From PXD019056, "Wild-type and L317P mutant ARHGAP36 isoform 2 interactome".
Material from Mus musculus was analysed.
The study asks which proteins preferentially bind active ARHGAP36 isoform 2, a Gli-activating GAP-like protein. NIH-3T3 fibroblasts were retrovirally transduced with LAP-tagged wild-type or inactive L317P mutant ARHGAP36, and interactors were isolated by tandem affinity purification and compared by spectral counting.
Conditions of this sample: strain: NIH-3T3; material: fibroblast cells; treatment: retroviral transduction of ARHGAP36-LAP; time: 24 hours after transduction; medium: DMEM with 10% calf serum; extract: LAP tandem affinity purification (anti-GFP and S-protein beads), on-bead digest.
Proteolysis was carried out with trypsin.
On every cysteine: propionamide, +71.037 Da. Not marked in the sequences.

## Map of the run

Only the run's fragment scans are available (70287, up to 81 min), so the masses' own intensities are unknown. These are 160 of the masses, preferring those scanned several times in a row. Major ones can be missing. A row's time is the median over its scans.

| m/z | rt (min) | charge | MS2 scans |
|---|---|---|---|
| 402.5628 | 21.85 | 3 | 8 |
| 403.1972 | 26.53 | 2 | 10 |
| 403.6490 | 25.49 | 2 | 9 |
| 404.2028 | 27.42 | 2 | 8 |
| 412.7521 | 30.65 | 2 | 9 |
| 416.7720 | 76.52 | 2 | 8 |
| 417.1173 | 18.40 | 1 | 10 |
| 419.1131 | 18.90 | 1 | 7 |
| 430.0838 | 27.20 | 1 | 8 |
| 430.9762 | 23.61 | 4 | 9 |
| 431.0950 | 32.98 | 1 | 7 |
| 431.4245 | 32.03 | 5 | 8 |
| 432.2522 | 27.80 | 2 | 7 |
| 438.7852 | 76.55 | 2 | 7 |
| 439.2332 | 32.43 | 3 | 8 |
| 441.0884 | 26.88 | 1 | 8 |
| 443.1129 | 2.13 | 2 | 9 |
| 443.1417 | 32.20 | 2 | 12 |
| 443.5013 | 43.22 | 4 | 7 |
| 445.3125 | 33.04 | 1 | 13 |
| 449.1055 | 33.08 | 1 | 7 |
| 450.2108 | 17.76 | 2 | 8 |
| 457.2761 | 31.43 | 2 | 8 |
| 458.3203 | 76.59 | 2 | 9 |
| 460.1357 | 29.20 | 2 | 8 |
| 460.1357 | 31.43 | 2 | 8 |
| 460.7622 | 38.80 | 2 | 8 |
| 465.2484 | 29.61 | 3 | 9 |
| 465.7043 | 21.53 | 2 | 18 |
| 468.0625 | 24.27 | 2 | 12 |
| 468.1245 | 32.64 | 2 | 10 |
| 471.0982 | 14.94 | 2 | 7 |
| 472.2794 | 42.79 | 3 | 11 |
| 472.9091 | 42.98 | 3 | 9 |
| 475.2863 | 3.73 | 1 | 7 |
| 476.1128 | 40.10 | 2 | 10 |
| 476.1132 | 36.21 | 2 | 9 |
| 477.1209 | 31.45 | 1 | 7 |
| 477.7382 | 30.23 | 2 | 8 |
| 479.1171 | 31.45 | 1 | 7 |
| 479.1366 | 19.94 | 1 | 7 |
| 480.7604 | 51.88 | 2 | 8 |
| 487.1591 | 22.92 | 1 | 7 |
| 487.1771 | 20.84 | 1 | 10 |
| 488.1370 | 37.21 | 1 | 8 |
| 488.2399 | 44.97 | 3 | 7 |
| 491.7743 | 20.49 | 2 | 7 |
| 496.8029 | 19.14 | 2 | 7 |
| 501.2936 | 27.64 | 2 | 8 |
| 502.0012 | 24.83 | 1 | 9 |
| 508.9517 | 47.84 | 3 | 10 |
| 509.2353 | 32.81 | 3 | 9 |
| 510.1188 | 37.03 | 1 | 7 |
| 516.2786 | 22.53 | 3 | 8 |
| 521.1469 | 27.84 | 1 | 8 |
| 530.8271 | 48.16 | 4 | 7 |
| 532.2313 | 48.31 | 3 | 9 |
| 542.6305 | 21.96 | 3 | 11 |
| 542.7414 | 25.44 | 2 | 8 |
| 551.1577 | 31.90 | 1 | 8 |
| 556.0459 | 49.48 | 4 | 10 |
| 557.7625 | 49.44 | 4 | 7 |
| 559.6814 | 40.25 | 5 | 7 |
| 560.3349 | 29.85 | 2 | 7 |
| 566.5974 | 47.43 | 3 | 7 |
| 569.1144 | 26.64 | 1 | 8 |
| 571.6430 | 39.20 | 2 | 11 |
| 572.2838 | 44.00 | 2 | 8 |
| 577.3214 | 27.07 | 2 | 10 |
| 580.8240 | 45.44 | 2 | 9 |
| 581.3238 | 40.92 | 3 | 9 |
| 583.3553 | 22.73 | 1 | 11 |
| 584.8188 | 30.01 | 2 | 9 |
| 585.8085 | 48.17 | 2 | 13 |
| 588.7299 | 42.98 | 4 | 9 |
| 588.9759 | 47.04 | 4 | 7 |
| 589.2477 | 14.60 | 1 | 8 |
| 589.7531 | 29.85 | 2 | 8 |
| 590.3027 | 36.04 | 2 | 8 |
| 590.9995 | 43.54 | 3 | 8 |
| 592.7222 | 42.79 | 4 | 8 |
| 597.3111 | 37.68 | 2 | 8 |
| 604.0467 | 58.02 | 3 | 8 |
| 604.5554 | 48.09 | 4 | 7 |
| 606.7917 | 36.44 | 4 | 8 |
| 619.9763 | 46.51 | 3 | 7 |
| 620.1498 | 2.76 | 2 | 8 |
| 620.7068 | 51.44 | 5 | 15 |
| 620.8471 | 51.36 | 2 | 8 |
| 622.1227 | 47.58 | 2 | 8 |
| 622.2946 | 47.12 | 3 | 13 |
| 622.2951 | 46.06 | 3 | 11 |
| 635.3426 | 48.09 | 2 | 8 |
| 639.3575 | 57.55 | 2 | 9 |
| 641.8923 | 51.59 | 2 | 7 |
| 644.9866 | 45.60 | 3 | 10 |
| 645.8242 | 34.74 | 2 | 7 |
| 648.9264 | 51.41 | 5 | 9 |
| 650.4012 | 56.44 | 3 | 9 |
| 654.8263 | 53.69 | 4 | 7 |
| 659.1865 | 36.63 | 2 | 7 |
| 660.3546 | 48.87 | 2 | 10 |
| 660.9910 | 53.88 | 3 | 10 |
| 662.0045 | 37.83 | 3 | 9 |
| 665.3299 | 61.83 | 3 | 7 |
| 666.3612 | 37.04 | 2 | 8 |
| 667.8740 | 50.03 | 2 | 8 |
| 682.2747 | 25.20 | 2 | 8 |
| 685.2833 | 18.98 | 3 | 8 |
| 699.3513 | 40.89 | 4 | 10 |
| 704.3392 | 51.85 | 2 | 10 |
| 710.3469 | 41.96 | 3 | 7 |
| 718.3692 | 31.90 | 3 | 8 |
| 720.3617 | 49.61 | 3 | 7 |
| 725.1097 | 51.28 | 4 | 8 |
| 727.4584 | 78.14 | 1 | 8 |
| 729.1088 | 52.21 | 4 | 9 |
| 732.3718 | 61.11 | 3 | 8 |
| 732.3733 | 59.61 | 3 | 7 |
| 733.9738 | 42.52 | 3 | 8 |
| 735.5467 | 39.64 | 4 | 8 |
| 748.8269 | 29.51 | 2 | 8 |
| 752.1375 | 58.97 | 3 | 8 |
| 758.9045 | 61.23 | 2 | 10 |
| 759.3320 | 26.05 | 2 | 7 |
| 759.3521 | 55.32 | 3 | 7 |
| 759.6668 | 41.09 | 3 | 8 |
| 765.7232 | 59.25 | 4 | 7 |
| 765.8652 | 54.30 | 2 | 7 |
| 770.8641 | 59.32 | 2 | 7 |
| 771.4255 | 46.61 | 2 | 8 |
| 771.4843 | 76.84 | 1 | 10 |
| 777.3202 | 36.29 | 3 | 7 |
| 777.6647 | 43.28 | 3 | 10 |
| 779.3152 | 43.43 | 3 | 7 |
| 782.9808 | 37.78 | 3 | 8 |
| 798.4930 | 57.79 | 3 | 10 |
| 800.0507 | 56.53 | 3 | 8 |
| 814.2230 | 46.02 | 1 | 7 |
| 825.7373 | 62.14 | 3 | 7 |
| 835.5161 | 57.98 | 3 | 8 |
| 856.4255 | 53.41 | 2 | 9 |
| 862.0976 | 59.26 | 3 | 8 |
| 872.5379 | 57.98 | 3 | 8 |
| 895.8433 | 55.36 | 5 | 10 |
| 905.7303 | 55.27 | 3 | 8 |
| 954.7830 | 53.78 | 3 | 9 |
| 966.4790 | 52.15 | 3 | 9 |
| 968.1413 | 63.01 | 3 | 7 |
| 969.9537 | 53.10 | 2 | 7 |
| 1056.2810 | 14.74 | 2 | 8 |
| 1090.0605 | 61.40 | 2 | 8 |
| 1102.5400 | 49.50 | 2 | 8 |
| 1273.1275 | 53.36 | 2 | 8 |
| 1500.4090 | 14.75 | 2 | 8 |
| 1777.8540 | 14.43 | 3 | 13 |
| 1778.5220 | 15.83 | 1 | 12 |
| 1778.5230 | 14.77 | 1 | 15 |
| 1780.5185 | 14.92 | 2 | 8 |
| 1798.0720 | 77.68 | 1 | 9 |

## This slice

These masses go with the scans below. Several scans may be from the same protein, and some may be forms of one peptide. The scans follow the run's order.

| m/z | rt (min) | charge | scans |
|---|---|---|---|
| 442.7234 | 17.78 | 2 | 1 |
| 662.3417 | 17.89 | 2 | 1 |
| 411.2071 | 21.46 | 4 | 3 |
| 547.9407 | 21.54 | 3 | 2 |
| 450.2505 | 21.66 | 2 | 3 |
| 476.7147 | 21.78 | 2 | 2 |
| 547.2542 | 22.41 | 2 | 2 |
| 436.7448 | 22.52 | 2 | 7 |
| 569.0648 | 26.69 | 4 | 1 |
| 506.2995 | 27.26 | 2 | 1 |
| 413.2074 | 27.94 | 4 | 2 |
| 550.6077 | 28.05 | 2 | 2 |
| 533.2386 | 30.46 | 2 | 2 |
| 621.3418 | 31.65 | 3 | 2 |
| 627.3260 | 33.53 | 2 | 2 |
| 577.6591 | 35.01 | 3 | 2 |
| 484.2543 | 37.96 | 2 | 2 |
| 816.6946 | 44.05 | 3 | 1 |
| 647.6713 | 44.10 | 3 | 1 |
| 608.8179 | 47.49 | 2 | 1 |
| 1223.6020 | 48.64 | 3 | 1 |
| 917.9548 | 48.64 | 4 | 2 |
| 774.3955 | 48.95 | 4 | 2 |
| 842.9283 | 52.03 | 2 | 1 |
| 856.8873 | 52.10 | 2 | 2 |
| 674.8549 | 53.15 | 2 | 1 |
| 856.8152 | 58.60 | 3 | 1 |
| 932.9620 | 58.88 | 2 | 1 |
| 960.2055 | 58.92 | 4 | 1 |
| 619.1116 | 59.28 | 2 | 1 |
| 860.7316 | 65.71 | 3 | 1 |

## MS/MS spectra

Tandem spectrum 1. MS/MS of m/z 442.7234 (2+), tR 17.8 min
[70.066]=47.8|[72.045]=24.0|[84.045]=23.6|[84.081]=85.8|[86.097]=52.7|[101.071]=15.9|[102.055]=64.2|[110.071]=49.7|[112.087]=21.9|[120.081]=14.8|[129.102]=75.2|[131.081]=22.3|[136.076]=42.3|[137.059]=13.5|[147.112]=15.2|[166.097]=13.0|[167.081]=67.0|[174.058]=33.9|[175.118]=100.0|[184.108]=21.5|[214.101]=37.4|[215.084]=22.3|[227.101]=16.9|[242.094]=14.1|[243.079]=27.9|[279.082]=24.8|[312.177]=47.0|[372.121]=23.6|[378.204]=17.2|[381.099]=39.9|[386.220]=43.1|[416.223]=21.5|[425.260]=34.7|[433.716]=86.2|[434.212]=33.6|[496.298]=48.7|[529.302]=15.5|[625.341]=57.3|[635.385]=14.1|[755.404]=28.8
Peaks accounted for:
ion	m/z
y1	175.118
y2	312.177
y3	425.260
y4	496.298
y5	625.341
b2-H2O	242.094
b2-NH3	243.079
b3-NH3	372.121
a1	101.071
prec-H2O(2+)	433.716
prec-NH3(2+)	434.212
imm. E-H2O	84.045
imm. L/I	86.097
imm. E	102.055
imm. H	110.071
imm. R-NH3	112.087
Rank 1: QMEALHR 0.99
Source protein: Small ribosomal subunit protein uS2m (Mrps2, Q924T2)

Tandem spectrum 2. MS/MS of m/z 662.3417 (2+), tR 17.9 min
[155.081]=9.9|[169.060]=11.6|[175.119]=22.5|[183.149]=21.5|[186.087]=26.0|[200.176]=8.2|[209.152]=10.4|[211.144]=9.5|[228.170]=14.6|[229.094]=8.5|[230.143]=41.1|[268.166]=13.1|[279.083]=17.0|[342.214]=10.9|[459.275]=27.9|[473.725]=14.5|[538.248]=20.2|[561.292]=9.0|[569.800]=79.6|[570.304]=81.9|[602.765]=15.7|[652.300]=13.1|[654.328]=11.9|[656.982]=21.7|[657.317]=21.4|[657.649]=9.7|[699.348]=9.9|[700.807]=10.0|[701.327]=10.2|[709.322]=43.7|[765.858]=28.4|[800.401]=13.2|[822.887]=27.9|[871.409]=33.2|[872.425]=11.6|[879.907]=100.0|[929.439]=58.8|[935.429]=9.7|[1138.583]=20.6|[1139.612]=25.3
Peaks accounted for:
ion	m/z
y1	175.119
y6	699.348
y7	800.401
y11	1138.583
y11(2+)	569.800
b2	186.087
y11-NH3(2+)	561.292
b2-NH3	169.060
internal PGL	268.166
y11(2+)+i	570.304
Rank 1: GQPGLATHSSVNR 0.90
Source protein: Activating molecule in BECN1-regulated autophagy protein 1 (Ambra1, A2AH22)

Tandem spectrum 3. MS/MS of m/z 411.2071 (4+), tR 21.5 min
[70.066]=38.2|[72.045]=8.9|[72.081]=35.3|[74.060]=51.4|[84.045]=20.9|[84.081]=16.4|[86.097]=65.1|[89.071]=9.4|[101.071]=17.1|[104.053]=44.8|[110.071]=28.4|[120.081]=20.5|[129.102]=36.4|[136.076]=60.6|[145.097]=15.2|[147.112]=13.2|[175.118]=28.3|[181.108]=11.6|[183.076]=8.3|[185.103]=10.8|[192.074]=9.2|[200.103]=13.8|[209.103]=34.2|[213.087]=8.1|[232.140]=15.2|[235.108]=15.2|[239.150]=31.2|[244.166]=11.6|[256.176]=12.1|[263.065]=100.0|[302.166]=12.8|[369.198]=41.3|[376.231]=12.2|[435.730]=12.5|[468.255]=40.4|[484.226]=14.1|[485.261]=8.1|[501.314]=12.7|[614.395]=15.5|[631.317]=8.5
Peaks accounted for:
ion	m/z
y1	175.118
y2	232.140
y3	369.198
y3(2+)	185.103
y4	484.226
b2	256.176
b4	468.255
b5	631.317
b2-NH3	239.150
b2-NH3(2+)	120.081
internal AQ	200.103
internal PD	213.087
imm. P	70.066
imm. V	72.081
imm. T	74.060
imm. Q-NH3	84.045
imm. L/I	86.097
imm. Q	101.071
imm. H	110.071
imm. Y	136.076
Rank 1: VRPDYTAQNLDHGR 0.99
Source protein: Small ribosomal subunit protein mS34 (Mrps34, Q9JIK9)

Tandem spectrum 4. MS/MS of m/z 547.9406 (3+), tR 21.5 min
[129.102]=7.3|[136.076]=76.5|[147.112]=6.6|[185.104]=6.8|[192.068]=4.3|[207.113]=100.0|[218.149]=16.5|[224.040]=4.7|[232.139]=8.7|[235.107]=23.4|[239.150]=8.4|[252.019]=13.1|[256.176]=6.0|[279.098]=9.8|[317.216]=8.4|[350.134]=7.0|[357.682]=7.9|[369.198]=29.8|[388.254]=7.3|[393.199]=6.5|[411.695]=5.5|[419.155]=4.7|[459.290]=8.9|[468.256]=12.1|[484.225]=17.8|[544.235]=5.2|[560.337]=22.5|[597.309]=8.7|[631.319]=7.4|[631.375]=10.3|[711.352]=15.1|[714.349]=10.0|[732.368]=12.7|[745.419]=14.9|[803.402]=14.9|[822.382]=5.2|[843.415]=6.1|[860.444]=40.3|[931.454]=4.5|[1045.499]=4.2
The same neutral mass as scan 3, in a different charge state and at about the same time. Recurring here: scan 3's b2, b4, b5, y2, y3, y3(2+) and y4.
Peaks accounted for:
ion	m/z
y2	232.139
y3	369.198
y3(2+)	185.104
y4	484.225
y5	597.309
y6	711.352
b2	256.176
b4	468.256
b5	631.319
b6	732.368
b7	803.402
b8	931.454
b9	1045.499
y7-NH3	822.382
y7-NH3(2+)	411.695
b2-NH3	239.150
b6-H2O	714.349
b6-H2O(2+)	357.682
b7-H2O(2+)	393.199
internal DY	279.098
imm. Y	136.076
Rank 1: VRPDYTAQNLDHGR 0.99
Source protein: Small ribosomal subunit protein mS34 (Mrps34, Q9JIK9)

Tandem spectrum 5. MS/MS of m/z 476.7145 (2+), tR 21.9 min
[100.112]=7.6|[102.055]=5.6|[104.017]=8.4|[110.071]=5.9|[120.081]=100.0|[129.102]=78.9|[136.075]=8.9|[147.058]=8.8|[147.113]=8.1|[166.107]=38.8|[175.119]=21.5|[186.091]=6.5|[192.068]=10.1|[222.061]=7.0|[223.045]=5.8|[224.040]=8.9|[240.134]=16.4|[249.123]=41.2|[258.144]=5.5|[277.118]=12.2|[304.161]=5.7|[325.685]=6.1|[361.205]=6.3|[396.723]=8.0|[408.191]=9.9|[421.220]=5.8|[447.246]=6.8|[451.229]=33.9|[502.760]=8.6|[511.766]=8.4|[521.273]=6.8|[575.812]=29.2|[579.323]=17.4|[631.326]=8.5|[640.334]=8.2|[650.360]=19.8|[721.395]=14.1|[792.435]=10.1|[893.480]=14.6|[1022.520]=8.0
Peaks accounted for:
ion	m/z
y1	147.113
y3	408.191
y4	521.273
y1-H2O	129.102
y5-H2O	631.326
a1	102.055
Rank 1: (+42.01)-SCQISCK 0.90
Source protein: Keratin, type II cytoskeletal 2 epidermal (KRT2, P35908, Homo sapiens) (or a close relative), a common contaminant

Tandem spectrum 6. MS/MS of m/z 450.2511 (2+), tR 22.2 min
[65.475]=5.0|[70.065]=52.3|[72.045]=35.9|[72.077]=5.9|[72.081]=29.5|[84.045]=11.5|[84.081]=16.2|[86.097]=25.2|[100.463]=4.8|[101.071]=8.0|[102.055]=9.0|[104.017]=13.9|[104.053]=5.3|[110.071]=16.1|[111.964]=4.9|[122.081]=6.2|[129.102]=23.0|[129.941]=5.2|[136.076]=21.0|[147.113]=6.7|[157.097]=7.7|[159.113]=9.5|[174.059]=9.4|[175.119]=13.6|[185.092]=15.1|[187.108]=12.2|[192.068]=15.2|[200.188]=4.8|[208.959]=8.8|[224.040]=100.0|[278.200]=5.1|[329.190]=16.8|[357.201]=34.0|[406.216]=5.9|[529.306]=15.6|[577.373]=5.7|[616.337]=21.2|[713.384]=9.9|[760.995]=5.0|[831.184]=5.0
Peaks accounted for:
ion	m/z
y1	175.119
y3	329.190
y5	529.306
y6	616.337
y7	713.384
y7(2+)	357.201
b2	187.108
a2	159.113
imm. P	70.065
imm. V	72.081
imm. L/I	86.097
Rank 1: VSPSSLPGR 0.99
Source protein: Transmembrane protein 201 (Tmem201, A2A8U2)

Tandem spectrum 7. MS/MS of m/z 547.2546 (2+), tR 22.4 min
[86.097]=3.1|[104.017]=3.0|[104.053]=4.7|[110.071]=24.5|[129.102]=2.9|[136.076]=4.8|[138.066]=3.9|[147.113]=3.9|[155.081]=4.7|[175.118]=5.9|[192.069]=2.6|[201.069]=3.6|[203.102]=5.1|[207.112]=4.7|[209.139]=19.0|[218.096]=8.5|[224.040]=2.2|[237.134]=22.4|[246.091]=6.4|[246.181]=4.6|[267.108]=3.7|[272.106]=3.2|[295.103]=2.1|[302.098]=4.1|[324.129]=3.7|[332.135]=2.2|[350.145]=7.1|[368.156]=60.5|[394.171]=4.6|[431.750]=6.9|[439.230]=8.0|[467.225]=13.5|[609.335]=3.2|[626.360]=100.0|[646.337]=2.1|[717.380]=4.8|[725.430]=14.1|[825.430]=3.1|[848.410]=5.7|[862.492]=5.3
Peaks accounted for:
ion	m/z
y1	147.113
y6	646.337
y7	717.380
y8	848.410
b2	246.091
y1-H2O	129.102
a2	218.096
imm. M	104.053
Rank 1: ACMAVEEAAK 0.90
Source protein: Zinc finger SWIM domain-containing protein 8 (Zswim8, Q3UHH1)
Likely also present: TEHVPSGPLR, charge 2, m/z 546.79; its peaks: y1 175.118, b3 368.156, b4 467.225, y6 626.360, y7 725.430, y8 862.492

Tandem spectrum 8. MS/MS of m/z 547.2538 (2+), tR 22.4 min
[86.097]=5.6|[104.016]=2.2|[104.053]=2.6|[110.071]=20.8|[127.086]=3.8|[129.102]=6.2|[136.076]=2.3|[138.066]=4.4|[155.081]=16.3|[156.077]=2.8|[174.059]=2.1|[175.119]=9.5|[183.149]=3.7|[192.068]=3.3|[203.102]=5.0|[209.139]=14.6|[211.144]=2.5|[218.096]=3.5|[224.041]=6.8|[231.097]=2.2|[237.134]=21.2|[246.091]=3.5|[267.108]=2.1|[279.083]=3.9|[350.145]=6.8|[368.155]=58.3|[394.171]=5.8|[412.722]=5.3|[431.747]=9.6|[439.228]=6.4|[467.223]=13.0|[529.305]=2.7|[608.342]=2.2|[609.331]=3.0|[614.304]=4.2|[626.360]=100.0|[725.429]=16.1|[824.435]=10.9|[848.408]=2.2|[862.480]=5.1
Peaks accounted for:
ion	m/z
y8	848.408
b2	246.091
y1-H2O	129.102
a2	218.096
imm. M	104.053
Rank 1: ACMAVEEAAK 0.60
Source protein: Zinc finger SWIM domain-containing protein 8 (Zswim8, Q3UHH1), if the peptide is right
Likely also present: TEHVPSGPLR, charge 2, m/z 546.79; its peaks: y1 175.119, b2 231.097, b3 368.155, b4 467.223, y6 626.360, y7 725.429

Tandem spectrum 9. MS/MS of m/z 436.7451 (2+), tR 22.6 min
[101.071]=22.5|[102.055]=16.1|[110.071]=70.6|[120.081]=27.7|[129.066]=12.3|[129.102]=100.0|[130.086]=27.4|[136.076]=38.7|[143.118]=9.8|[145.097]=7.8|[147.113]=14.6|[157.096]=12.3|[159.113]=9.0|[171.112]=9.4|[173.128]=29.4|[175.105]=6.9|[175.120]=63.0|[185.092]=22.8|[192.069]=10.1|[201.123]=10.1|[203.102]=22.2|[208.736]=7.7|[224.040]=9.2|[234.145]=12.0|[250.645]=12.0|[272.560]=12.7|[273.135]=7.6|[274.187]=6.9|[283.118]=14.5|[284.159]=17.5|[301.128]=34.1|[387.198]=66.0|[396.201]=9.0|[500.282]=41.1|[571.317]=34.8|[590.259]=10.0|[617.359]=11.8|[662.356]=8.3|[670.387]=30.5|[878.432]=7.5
Peaks accounted for:
ion	m/z
y1	175.120
y4	500.282
y4(2+)	250.645
y5	571.317
y6	670.387
b2	203.102
b2-H2O	185.092
b3-H2O	284.159
a2	175.105
Rank 1: TTVAPLDR 0.99
Source protein: Solute carrier family 25 member 16 (Slc25a16, Q8C0K5)

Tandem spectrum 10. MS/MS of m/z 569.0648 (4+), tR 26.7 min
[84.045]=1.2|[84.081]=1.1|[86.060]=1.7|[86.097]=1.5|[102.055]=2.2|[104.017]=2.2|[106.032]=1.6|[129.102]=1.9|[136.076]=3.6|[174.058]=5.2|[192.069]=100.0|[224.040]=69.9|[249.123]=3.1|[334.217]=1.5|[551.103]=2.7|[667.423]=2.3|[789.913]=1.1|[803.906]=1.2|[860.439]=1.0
Peaks accounted for:
ion	m/z
y6	667.423
y6(2+)	334.217
b15(2+)	803.906
y1-H2O	129.102
imm. E-H2O	84.045
imm. K-NH3	84.081
imm. L/I	86.097
imm. E	102.055
Rank 1: SGGLEESRPRPLPTEPAVRPK 0.60
Source protein: Zinc finger SWIM domain-containing protein 8 (Zswim8, Q3UHH1), if the peptide is right

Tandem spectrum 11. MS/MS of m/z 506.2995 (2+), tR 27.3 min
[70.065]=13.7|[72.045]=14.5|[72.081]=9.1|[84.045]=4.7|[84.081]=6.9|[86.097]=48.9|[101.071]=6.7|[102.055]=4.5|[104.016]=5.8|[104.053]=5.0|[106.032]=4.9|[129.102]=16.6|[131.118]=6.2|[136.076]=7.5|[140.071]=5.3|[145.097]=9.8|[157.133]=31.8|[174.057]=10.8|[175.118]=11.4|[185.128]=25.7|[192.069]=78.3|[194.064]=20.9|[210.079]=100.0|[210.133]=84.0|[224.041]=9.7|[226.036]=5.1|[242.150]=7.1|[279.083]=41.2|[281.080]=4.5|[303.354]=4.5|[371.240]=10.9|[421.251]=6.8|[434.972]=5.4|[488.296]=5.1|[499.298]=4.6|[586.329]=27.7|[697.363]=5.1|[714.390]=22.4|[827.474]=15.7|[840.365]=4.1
Peaks accounted for:
ion	m/z
y1	175.118
y3	371.240
y4	499.298
y5	586.329
y6	714.390
y7	827.474
b2	185.128
y6-NH3	697.363
a2	157.133
imm. P	70.065
imm. V	72.081
imm. Q-NH3	84.045
imm. L/I	86.097
imm. Q	101.071
Rank 1: ALLQSQPVR 0.99
Source protein: Activating molecule in BECN1-regulated autophagy protein 1 (Ambra1, A2AH22)

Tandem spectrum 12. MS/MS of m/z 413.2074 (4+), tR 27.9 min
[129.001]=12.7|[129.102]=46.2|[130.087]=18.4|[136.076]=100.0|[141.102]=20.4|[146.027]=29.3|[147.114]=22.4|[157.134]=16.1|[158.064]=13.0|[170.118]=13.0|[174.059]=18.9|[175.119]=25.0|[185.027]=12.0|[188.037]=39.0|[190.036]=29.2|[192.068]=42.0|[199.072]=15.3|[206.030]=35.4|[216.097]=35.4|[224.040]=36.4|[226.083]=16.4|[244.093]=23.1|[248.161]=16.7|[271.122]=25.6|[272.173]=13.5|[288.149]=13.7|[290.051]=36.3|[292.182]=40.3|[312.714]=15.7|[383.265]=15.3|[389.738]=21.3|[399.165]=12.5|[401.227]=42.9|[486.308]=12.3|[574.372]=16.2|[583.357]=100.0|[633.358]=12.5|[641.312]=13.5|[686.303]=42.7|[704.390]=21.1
Peaks accounted for:
ion	m/z
y1	147.114
y2	248.161
y5	633.358
y6	704.390
y7(2+)	401.227
b2	288.149
b5	686.303
y1-H2O	129.102
y1-NH3	130.087
b2-NH3	271.122
internal PWD	399.165
imm. Y	136.076
Rank 1: MRPWDYPAKQETK 0.99
Source protein: Small ribosomal subunit protein mS34 (Mrps34, Q9JIK9)

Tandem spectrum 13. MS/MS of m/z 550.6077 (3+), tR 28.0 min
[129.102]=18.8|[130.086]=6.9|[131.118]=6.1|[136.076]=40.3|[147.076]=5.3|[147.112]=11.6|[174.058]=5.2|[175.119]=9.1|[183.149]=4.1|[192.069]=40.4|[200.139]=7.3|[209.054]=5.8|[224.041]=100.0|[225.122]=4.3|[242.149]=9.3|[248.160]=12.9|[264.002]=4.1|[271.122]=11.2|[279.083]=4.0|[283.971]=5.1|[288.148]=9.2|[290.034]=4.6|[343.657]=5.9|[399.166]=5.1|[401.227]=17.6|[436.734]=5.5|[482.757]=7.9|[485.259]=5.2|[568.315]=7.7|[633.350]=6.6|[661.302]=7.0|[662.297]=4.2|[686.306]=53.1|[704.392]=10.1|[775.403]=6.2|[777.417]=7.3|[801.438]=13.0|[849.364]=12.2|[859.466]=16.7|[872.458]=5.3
The same neutral mass as scan 12, at another charge and at about the same time. The peaks in common include scan 12's b2, b5, y1, y2, y5, y6 and y7(2+).
Peaks accounted for:
ion	m/z
y1	147.112
y2	248.160
y5	633.350
y6	704.392
y7	801.438
y7(2+)	401.227
y8(2+)	482.757
b2	288.148
b5	686.306
b5(2+)	343.657
b6	849.364
y1-H2O	129.102
y1-NH3	130.086
b2-NH3	271.122
internal AK	200.139
internal PWD	399.166
imm. Y	136.076
Rank 1: MRPWDYPAKQETK 0.99
Source protein: Small ribosomal subunit protein mS34 (Mrps34, Q9JIK9)

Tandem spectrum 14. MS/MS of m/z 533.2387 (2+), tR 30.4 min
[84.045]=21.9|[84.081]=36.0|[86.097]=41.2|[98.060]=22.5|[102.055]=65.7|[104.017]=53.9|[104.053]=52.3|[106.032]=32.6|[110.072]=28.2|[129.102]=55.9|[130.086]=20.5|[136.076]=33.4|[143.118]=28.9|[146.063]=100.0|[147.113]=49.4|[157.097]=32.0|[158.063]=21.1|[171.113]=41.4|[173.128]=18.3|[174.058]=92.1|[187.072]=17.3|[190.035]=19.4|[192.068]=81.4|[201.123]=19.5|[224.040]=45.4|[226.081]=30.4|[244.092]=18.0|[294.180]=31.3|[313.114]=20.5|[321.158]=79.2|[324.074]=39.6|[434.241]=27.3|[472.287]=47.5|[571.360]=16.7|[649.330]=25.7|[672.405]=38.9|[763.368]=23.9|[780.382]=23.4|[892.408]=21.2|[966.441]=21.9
Peaks accounted for:
ion	m/z
y1	147.113
y2	321.158
y3	434.241
y5	649.330
y6	763.368
y7	892.408
b1	174.058
y1-H2O	129.102
y1-NH3	130.086
a1	146.063
imm. E-H2O	84.045
imm. K-NH3	84.081
imm. L/I	86.097
imm. E	102.055
imm. M	104.053
Rank 1: (+42.01)-MENSQLCK 0.99
Source protein: Heterogeneous nuclear ribonucleoprotein A0 (Hnrnpa0, Q9CX86)

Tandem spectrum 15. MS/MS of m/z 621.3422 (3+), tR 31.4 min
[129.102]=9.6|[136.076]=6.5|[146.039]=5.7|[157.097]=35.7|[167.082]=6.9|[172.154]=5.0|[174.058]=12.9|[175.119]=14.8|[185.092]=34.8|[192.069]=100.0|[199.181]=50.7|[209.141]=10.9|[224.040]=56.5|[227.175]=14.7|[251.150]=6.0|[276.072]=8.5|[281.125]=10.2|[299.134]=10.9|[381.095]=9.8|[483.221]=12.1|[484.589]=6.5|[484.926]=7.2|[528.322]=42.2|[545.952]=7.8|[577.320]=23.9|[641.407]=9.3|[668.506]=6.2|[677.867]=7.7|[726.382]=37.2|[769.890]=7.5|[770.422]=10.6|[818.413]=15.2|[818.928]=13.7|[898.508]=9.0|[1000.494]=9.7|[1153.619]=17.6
Peaks accounted for:
ion	m/z
y1	175.119
y4	528.322
y5	641.407
y7	898.508
y10	1153.619
y10(2+)	577.320
y13(2+)	726.382
y14(2+)	769.890
y15(2+)	818.413
y15(3+)	545.952
b2	227.175
a2	199.181
internal PSN-H2O	281.125
internal PSN	299.134
internal PSPSN	483.221
Rank 1: LLPSPSNPSAQELPQKR 0.99
Source protein: Adipocyte enhancer-binding protein 1 (Aebp1, Q640N1)

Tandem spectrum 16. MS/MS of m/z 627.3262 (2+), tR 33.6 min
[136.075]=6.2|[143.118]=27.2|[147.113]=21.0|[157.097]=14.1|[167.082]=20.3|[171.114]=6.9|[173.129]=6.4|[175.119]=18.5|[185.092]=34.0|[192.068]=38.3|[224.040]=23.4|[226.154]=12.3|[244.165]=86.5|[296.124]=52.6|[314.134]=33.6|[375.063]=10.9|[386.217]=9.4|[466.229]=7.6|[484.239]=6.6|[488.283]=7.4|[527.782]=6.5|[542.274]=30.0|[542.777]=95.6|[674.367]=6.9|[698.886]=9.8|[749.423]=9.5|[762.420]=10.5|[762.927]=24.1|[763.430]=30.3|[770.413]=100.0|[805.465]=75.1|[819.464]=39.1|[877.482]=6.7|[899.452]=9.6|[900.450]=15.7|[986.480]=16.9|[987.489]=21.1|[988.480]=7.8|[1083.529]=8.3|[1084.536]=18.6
Peaks accounted for:
ion	m/z
y1	175.119
y4	488.283
y7	770.413
y8	899.452
y9	986.480
y10	1083.529
y10(2+)	542.274
b2	171.114
b5	484.239
b5-H2O	466.229
a2	143.118
internal PSE-H2O	296.124
internal PSE	314.134
Rank 1: GLPSEPGQLAER 0.99
Source protein: Activating molecule in BECN1-regulated autophagy protein 1 (Ambra1, A2AH22)

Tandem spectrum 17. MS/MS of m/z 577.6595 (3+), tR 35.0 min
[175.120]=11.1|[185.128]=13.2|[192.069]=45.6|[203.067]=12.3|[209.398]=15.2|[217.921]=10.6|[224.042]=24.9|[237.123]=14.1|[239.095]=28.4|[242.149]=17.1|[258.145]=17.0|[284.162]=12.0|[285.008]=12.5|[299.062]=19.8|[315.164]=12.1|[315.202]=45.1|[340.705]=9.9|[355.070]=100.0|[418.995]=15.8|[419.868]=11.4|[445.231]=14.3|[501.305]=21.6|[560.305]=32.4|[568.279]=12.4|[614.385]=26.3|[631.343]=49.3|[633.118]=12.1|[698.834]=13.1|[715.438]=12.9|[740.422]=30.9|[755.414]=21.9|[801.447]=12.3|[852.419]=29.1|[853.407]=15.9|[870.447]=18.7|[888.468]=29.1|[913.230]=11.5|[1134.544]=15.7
Peaks accounted for:
ion	m/z
y3	315.202
y6	560.305
y7	631.343
y9	801.447
y10	888.468
b5	501.305
b6	614.385
b7	715.438
b3-NH3	284.162
b5-H2O(2+)	242.149
internal SGL	258.145
Rank 1: KATSLLTQSGLASSAPAK 0.90
Source protein: Ribosomal L1 domain-containing protein 1 (Rsl1d1, Q8BVY0)

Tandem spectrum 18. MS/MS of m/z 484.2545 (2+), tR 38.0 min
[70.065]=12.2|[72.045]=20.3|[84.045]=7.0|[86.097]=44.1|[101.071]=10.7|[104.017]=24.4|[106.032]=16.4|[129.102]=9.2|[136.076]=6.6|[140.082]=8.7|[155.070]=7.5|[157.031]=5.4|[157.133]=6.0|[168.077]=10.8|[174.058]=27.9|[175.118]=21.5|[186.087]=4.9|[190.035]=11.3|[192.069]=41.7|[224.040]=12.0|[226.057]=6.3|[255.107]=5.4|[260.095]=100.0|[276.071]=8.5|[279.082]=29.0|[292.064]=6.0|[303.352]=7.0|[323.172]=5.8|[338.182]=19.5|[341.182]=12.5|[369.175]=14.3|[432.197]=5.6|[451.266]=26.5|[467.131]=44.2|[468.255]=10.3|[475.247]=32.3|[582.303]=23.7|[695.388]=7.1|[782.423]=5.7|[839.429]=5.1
Peaks accounted for:
ion	m/z
y1	175.118
y2	338.182
y3	451.266
y4	582.303
y5	695.388
y6	782.423
y7	839.429
b2	186.087
b2-H2O	168.077
b3-H2O	255.107
b4-NH3	369.175
a1	101.071
prec-H2O(2+)	475.247
imm. Q-NH3	84.045
imm. L/I	86.097
imm. Y	136.076
Rank 1: QGSLMLYR 0.99
Source protein: Processing of 1, ribonuclease P/MRP family, (S. cerevisiae) (Pop1, Q8K205)

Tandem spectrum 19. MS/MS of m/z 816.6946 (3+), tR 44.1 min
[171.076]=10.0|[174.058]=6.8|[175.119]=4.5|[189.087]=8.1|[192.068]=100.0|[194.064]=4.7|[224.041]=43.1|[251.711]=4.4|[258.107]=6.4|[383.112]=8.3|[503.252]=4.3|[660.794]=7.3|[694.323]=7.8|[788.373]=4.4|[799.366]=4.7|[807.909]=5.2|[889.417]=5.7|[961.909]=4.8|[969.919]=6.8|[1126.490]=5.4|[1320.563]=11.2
Peaks accounted for:
ion	m/z
y1	175.119
y8	694.323
y14	1126.490
y16	1320.563
y16(2+)	660.794
b2	189.087
b2-H2O	171.076
b3-H2O	258.107
Rank 1: STSSFSCLSRHGGGGGGFGGGGFGSR picked at isotope +1 0.60
Source protein: Keratin, type II cytoskeletal 2 epidermal (KRT2, P35908, Homo sapiens) (or a close relative), a common contaminant, if the peptide is right

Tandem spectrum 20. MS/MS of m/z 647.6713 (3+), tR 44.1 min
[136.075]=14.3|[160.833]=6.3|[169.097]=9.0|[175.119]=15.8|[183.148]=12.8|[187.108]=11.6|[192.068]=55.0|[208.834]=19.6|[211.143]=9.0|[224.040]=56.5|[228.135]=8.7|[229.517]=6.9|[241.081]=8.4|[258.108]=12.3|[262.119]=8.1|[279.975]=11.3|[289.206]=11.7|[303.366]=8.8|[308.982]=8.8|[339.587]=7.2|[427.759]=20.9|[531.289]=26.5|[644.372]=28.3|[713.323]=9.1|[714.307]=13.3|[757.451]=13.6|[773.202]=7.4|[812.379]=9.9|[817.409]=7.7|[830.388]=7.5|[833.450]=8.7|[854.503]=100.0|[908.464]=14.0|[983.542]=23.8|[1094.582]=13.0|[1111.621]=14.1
Peaks accounted for:
ion	m/z
y1	175.119
y4	531.289
y5	644.372
y6	757.451
y7	854.503
y7(2+)	427.759
y8	983.542
y9	1111.621
b8	830.388
y9-NH3	1094.582
b7-H2O	713.323
b7-NH3	714.307
b8-H2O	812.379
internal SV-H2O	169.097
internal PL-CO	183.148
internal SV	187.108
internal PL	211.143
internal VQ	228.135
internal QE	258.108
Rank 1: QKNGDTSVQEPLLNLER 0.90
Source protein: Small ribosomal subunit protein mS34 (Mrps34, Q9JIK9)

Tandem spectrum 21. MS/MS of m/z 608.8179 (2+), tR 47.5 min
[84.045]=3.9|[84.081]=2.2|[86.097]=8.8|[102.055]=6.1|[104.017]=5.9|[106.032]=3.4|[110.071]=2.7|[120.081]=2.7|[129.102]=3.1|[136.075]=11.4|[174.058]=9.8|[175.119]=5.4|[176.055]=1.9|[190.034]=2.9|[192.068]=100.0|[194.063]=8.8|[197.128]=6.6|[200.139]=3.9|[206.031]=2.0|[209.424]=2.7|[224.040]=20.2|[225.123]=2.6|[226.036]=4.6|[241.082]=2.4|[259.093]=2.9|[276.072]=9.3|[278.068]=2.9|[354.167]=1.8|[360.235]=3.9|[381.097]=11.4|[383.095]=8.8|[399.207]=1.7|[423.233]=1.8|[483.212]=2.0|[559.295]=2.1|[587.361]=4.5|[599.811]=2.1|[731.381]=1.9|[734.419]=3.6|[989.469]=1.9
Peaks accounted for:
ion	m/z
y1	175.119
y3	360.235
y5	587.361
y6	734.419
b2	225.123
b3	354.167
b4	483.212
y7-H2O(2+)	423.233
a1	84.045
a2	197.128
prec-H2O(2+)	599.811
imm. K-NH3	84.081
imm. L/I	86.097
imm. E	102.055
imm. F	120.081
Rank 1: (-17.03)-QIEEFNIGKR 0.99
Source protein: Small ribosomal subunit protein uS9m (Mrps9, Q9D7N3)

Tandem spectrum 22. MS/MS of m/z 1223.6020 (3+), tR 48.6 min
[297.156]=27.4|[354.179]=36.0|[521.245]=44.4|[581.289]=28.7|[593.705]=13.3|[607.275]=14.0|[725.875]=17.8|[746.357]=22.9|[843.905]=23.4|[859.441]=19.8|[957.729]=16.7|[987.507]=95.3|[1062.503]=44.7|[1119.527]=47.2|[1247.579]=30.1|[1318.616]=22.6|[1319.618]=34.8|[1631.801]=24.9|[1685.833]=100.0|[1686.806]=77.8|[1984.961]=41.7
Peaks accounted for:
ion	m/z
y5	581.289
y10	1062.503
y11	1119.527
y13	1247.579
y14	1318.616
y18	1685.833
b6	521.245
b9	746.357
b10	859.441
b11	987.507
internal PAQ	297.156
y14+i	1319.618
Rank 1: HGAPSAPGALQPLTSSSAGPAQPGNVAGAGPGPTEGFTEK 0.90
Source protein: Zinc finger SWIM domain-containing protein 8 (Zswim8, Q3UHH1)

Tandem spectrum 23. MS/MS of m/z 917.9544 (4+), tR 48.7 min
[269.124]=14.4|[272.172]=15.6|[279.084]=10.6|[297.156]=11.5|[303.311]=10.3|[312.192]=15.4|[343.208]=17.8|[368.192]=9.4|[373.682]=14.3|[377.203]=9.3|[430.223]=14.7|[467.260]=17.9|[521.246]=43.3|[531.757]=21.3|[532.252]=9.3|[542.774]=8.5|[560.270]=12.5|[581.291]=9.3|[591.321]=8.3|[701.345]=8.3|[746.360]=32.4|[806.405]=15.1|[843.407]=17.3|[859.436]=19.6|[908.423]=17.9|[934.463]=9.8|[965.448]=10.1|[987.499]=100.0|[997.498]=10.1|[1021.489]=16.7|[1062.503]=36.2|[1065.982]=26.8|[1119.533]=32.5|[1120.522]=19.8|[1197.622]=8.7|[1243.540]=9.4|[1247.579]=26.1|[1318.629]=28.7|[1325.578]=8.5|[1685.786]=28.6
Same neutral mass as scan 22, in a different charge state and at about the same time. The peaks in common include that scan's b9, b10, b11, y5, y10, y11, y13 and y14.
Peaks accounted for:
ion	m/z
y3	377.203
y5	581.291
y8	908.423
y9	965.448
y10	1062.503
y10(2+)	531.757
y11	1119.533
y11(2+)	560.270
y13	1247.579
y14	1318.629
y18	1685.786
y18(2+)	843.407
b6	521.246
b9	746.360
b9(2+)	373.682
b10	859.436
b10(2+)	430.223
b11	987.499
b12(2+)	542.774
b13	1197.622
y20-NH3(2+)	934.463
internal PGN	269.124
internal PAQ	297.156
internal PLT	312.192
internal PGNV	368.192
internal PGALQ	467.260
Rank 1: HGAPSAPGALQPLTSSSAGPAQPGNVAGAGPGPTEGFTEK 0.90
Source protein: Zinc finger SWIM domain-containing protein 8 (Zswim8, Q3UHH1)

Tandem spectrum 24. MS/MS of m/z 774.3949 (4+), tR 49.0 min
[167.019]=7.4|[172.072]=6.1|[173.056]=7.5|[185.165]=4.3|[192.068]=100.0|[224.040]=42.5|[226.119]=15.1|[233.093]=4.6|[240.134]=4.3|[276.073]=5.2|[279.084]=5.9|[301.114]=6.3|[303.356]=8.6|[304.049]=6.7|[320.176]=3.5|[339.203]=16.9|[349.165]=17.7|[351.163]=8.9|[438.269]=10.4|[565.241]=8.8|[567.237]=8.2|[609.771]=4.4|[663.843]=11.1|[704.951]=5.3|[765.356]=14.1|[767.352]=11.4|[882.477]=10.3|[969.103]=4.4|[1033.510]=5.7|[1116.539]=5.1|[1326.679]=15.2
Peaks accounted for:
ion	m/z
y10	1116.539
y12	1326.679
y12(2+)	663.843
y16(2+)	882.477
b10(2+)	609.771
b2-NH3	240.134
b3-NH3	339.203
b9-H2O(2+)	565.241
Rank 1: QKVTEECEEAIPQLVPIGETPDKENVK 0.60
Source protein: Ribosomal L1 domain-containing protein 1 (Rsl1d1, Q8BVY0), if the peptide is right

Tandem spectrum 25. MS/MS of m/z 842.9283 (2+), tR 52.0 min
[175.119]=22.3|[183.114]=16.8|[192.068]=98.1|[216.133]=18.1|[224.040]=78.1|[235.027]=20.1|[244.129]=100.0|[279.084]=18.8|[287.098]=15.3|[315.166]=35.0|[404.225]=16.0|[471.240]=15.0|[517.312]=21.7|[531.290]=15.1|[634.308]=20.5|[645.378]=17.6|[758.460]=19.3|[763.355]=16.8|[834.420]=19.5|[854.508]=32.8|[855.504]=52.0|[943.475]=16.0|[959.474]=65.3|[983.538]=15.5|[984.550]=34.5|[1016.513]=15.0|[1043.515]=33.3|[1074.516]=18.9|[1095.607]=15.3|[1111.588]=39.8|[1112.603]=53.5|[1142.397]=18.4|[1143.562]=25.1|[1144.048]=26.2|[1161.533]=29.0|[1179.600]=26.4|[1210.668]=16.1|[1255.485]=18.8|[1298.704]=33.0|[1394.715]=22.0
Against scan 20, the neutral mass is about 256.15 Da lighter. Recurring here: scan 20's y1, y4, y7 and y8.
Peaks accounted for:
ion	m/z
y1	175.119
y4	531.290
y7	854.508
y8	983.538
y10	1210.668
b3	287.098
prec-NH3(2+)	834.420
Rank 1: NGDTSVQEPLLNLER 0.90
Source protein: Small ribosomal subunit protein mS34 (Mrps34, Q9JIK9)

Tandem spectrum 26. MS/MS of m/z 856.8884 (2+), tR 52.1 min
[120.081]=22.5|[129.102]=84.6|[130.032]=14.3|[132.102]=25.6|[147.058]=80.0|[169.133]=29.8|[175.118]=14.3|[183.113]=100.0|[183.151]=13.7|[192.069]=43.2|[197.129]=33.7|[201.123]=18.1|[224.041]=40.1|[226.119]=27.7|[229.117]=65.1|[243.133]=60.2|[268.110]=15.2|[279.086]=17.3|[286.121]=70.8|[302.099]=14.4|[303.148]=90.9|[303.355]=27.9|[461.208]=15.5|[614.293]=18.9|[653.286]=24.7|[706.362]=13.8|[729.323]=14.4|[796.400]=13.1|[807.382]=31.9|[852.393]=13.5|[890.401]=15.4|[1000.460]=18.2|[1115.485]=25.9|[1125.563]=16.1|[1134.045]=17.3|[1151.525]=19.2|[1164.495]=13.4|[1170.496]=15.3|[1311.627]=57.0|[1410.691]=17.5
Peaks accounted for:
ion	m/z
y1	132.102
y8	890.401
b2	229.117
b4	461.208
b10	1151.525
y2-H2O	243.133
b12-H2O(2+)	653.286
a2	201.123
internal GDE	302.099
imm. F	120.081
Rank 1: IDMTTFNKEAGDEEI 0.90
Source protein: Protein delta homolog 1 (Dlk1, Q09163)

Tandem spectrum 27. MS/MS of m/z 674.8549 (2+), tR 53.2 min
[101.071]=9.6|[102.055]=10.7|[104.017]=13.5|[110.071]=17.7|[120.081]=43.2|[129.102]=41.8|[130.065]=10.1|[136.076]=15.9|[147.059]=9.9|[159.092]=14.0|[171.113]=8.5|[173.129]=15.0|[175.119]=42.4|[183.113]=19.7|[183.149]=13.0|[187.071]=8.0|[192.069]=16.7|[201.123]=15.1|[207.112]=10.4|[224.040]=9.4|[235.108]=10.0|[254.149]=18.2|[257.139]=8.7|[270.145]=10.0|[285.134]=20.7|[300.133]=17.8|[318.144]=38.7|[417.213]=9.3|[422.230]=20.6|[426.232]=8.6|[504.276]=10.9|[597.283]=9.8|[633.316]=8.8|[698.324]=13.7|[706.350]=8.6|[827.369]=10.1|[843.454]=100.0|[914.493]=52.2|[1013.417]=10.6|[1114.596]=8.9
Peaks accounted for:
ion	m/z
y1	175.119
y4	504.276
y5	633.316
y7	843.454
y7(2+)	422.230
y8	914.493
y10	1114.596
b2	235.108
b3-H2O	318.144
b4-H2O	417.213
a2	207.112
internal VA	171.113
internal TV-CO	173.129
internal TV-H2O	183.113
internal TV	201.123
imm. E	102.055
imm. F	120.081
Rank 1: FSTVAPLETLDR 0.99
Source protein: Adipocyte enhancer-binding protein 1 (Aebp1, Q640N1)

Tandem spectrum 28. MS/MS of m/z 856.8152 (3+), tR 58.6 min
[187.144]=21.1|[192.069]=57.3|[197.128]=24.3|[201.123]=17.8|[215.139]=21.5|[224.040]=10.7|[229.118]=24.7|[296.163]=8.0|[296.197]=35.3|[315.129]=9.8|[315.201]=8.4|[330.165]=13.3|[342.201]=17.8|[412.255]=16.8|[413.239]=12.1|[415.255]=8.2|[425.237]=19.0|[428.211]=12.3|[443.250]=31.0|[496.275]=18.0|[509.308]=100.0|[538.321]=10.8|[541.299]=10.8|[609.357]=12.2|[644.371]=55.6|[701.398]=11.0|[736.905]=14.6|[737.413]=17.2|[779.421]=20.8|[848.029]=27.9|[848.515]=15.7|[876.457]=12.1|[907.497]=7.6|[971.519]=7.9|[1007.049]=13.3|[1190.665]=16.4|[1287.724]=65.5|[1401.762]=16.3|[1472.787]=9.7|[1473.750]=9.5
Peaks accounted for:
ion	m/z
y3	315.201
y4	412.255
y5	509.308
y7	737.413
y11	1190.665
y12	1287.724
y12(2+)	644.371
y13	1401.762
y13(2+)	701.398
y14	1472.787
y14(2+)	736.905
y17(2+)	907.497
y18(2+)	971.519
y19(2+)	1007.049
b2	215.139
b4	443.250
y2-NH3	201.123
b2-H2O	197.128
b3-H2O	296.197
b4-H2O	425.237
b5-H2O	538.321
b6-H2O	609.357
a2	187.144
a4	415.255
internal VE	229.118
internal AQD	315.129
internal TVE	330.165
internal VEL	342.201
internal VELA	413.239
internal LAQD	428.211
Rank 1: LTVELAQDLLANPPDLKVEPPPAK 0.99
Source protein: Zinc finger SWIM domain-containing protein 8 (Zswim8, Q3UHH1)

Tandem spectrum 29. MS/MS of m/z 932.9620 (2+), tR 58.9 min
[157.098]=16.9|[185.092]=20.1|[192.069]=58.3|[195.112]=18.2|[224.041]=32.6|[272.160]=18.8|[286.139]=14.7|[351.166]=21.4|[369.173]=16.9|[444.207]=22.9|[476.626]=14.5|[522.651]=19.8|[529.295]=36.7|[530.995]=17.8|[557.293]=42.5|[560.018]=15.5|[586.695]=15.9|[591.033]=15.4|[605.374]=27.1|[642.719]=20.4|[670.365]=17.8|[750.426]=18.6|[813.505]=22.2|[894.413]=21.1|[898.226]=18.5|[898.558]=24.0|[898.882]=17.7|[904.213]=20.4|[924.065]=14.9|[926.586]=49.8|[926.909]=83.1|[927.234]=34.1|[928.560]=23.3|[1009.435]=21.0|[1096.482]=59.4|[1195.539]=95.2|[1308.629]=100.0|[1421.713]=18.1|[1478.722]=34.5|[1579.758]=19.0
Peaks accounted for:
ion	m/z
y7	894.413
y8	1009.435
y9	1096.482
y10	1195.539
y11	1308.629
y12	1421.713
y13	1478.722
y14	1579.758
b2	185.092
b3	286.139
b5	444.207
b6	557.293
b7	670.365
b4-H2O	369.173
a2	157.098
a6	529.295
internal TGI	272.160
Rank 1: SPTTGIIVSDLTMEMNR 0.99
Source protein: Processing of 1, ribonuclease P/MRP family, (S. cerevisiae) (Pop1, Q8K205)

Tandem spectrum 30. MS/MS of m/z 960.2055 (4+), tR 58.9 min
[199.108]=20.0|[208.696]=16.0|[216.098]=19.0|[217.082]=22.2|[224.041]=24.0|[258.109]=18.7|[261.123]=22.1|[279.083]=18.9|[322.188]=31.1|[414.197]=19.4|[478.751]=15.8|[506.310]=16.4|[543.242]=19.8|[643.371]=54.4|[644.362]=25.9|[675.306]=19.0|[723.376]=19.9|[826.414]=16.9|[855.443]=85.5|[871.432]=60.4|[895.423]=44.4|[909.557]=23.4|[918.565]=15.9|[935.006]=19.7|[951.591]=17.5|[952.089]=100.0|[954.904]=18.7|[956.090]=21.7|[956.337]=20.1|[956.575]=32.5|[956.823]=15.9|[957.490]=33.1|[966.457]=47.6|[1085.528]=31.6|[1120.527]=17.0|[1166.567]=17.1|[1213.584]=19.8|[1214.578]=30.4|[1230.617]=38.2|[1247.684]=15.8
Peaks accounted for:
ion	m/z
y2	322.188
y4	506.310
y5	643.371
y7	855.443
y8(2+)	478.751
y9	1085.528
y10	1213.584
b2	199.108
b4	414.197
b5	543.242
Rank 1: TPSQEQLLAEALAAARGEDDDGVSEAQETPDHAIFR 0.90
Source protein: Adipocyte enhancer-binding protein 1 (Aebp1, Q640N1)

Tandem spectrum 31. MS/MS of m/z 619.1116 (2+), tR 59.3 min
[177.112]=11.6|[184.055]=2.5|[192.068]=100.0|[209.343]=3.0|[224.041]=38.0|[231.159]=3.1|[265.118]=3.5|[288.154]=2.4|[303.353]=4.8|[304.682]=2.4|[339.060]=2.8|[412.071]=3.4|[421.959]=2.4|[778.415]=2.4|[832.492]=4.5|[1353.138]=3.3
Peaks accounted for: none
Rank 1: not identified

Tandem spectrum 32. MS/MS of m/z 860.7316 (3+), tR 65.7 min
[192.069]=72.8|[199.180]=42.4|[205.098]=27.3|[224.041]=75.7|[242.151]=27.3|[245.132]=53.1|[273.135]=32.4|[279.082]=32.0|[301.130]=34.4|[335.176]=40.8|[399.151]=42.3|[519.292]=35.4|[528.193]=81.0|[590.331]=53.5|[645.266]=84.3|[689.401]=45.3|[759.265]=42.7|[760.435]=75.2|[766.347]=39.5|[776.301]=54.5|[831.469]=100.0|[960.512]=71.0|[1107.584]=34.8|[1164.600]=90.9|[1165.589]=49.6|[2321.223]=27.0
Peaks accounted for:
ion	m/z
y3	335.176
y5	519.292
y6	590.331
y7	689.401
y8	760.435
y9	831.469
y10	960.512
y11	1107.584
y12	1164.600
b2	301.130
b5	645.266
b6	776.301
b6-NH3	759.265
a2	273.135
internal GF	205.098
internal AAV	242.151
internal PGDE	399.151
internal PGDEE	528.193
Rank 1: NWTNEMPGDEELGFEAAVAALGMK 0.99
Source protein: Zinc finger SWIM domain-containing protein 8 (Zswim8, Q3UHH1)

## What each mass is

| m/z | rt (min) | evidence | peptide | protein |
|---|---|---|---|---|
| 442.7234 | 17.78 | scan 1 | QMEALHR | Mrps2 |
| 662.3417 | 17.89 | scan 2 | GQPGLATHSSVNR | Ambra1 |
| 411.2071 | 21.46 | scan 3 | VRPDYTAQNLDHGR | Mrps34 |
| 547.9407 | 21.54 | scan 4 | VRPDYTAQNLDHGR | Mrps34 |
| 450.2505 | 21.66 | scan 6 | VSPSSLPGR | Tmem201 |
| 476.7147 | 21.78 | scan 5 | (+42.01)-SCQISCK | KRT2 of Homo sapiens (or a close relative), a contaminant |
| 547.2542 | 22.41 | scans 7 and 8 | ACMAVEEAAK | Zswim8 |
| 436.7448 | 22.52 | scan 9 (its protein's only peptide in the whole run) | TTVAPLDR | Slc25a16 (rests on one peptide) |
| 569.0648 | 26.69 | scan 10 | SGGLEESRPRPLPTEPAVRPK (uncertain) | Zswim8, if the peptide is right |
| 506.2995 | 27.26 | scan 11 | ALLQSQPVR | Ambra1 |
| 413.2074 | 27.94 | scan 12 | MRPWDYPAKQETK | Mrps34 |
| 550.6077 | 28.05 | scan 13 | MRPWDYPAKQETK | Mrps34 |
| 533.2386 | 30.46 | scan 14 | (+42.01)-MENSQLCK | Hnrnpa0 |
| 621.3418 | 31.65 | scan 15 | LLPSPSNPSAQELPQKR | Aebp1 |
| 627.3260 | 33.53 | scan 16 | GLPSEPGQLAER | Ambra1 |
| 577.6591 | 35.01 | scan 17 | KATSLLTQSGLASSAPAK | Rsl1d1 |
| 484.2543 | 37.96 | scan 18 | QGSLMLYR | Pop1 |
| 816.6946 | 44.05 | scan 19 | STSSFSCLSRHGGGGGGFGGGGFGSR picked at isotope +1 (uncertain) | KRT2 of Homo sapiens (or a close relative), a contaminant, if the peptide is right |
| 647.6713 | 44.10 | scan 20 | QKNGDTSVQEPLLNLER | Mrps34 |
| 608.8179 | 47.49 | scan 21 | (-17.03)-QIEEFNIGKR | Mrps9 |
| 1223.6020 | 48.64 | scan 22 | HGAPSAPGALQPLTSSSAGPAQPGNVAGAGPGPTEGFTEK | Zswim8 |
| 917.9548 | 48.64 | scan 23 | HGAPSAPGALQPLTSSSAGPAQPGNVAGAGPGPTEGFTEK | Zswim8 |
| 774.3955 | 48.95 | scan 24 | QKVTEECEEAIPQLVPIGETPDKENVK (uncertain) | Rsl1d1, if the peptide is right |
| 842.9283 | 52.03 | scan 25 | NGDTSVQEPLLNLER | Mrps34 |
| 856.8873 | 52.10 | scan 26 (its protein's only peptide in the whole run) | IDMTTFNKEAGDEEI | Dlk1 (rests on one peptide) |
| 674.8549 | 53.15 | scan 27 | FSTVAPLETLDR | Aebp1 |
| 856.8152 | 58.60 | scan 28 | LTVELAQDLLANPPDLKVEPPPAK | Zswim8 |
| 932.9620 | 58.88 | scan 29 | SPTTGIIVSDLTMEMNR | Pop1 |
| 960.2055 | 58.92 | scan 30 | TPSQEQLLAEALAAARGEDDDGVSEAQETPDHAIFR | Aebp1 |
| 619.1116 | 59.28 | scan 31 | unlabelled | - |
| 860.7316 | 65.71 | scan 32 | NWTNEMPGDEELGFEAAVAALGMK | Zswim8 |

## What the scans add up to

- Scans 2, 11 and 16: 3 peptides of Activating molecule in BECN1-regulated autophagy protein 1 (Ambra1, A2AH22). These scans cover residues 227-235, 826-838 and 1214-1225 of its 1300 residues.
- Scans 3, 4, 12, 13, 20 and 25: 4 peptides of Small ribosomal subunit protein mS34 (Mrps34, Q9JIK9). These scans cover residues 100-113, 179-195 and 198-210 of its 218 residues.
- Scans 7, 22, 23, 28 and 32: 4 peptides of Zinc finger SWIM domain-containing protein 8 (Zswim8, Q3UHH1). These scans cover residues 789-812, 946-969, 1046-1085 and 1398-1407 of its 1832 residues. Scans 8 and 10 may belong here too.
- Scans 15, 27 and 30: 3 peptides of Adipocyte enhancer-binding protein 1 (Aebp1, Q640N1). These scans cover residues 167-195 and 769-804 of its 1128 residues.
- Scans 18 and 29: 2 peptides of Processing of 1, ribonuclease P/MRP family, (S. cerevisiae) (Pop1, Q8K205). These scans cover residues 289-296 and 415-431 of its 1045 residues.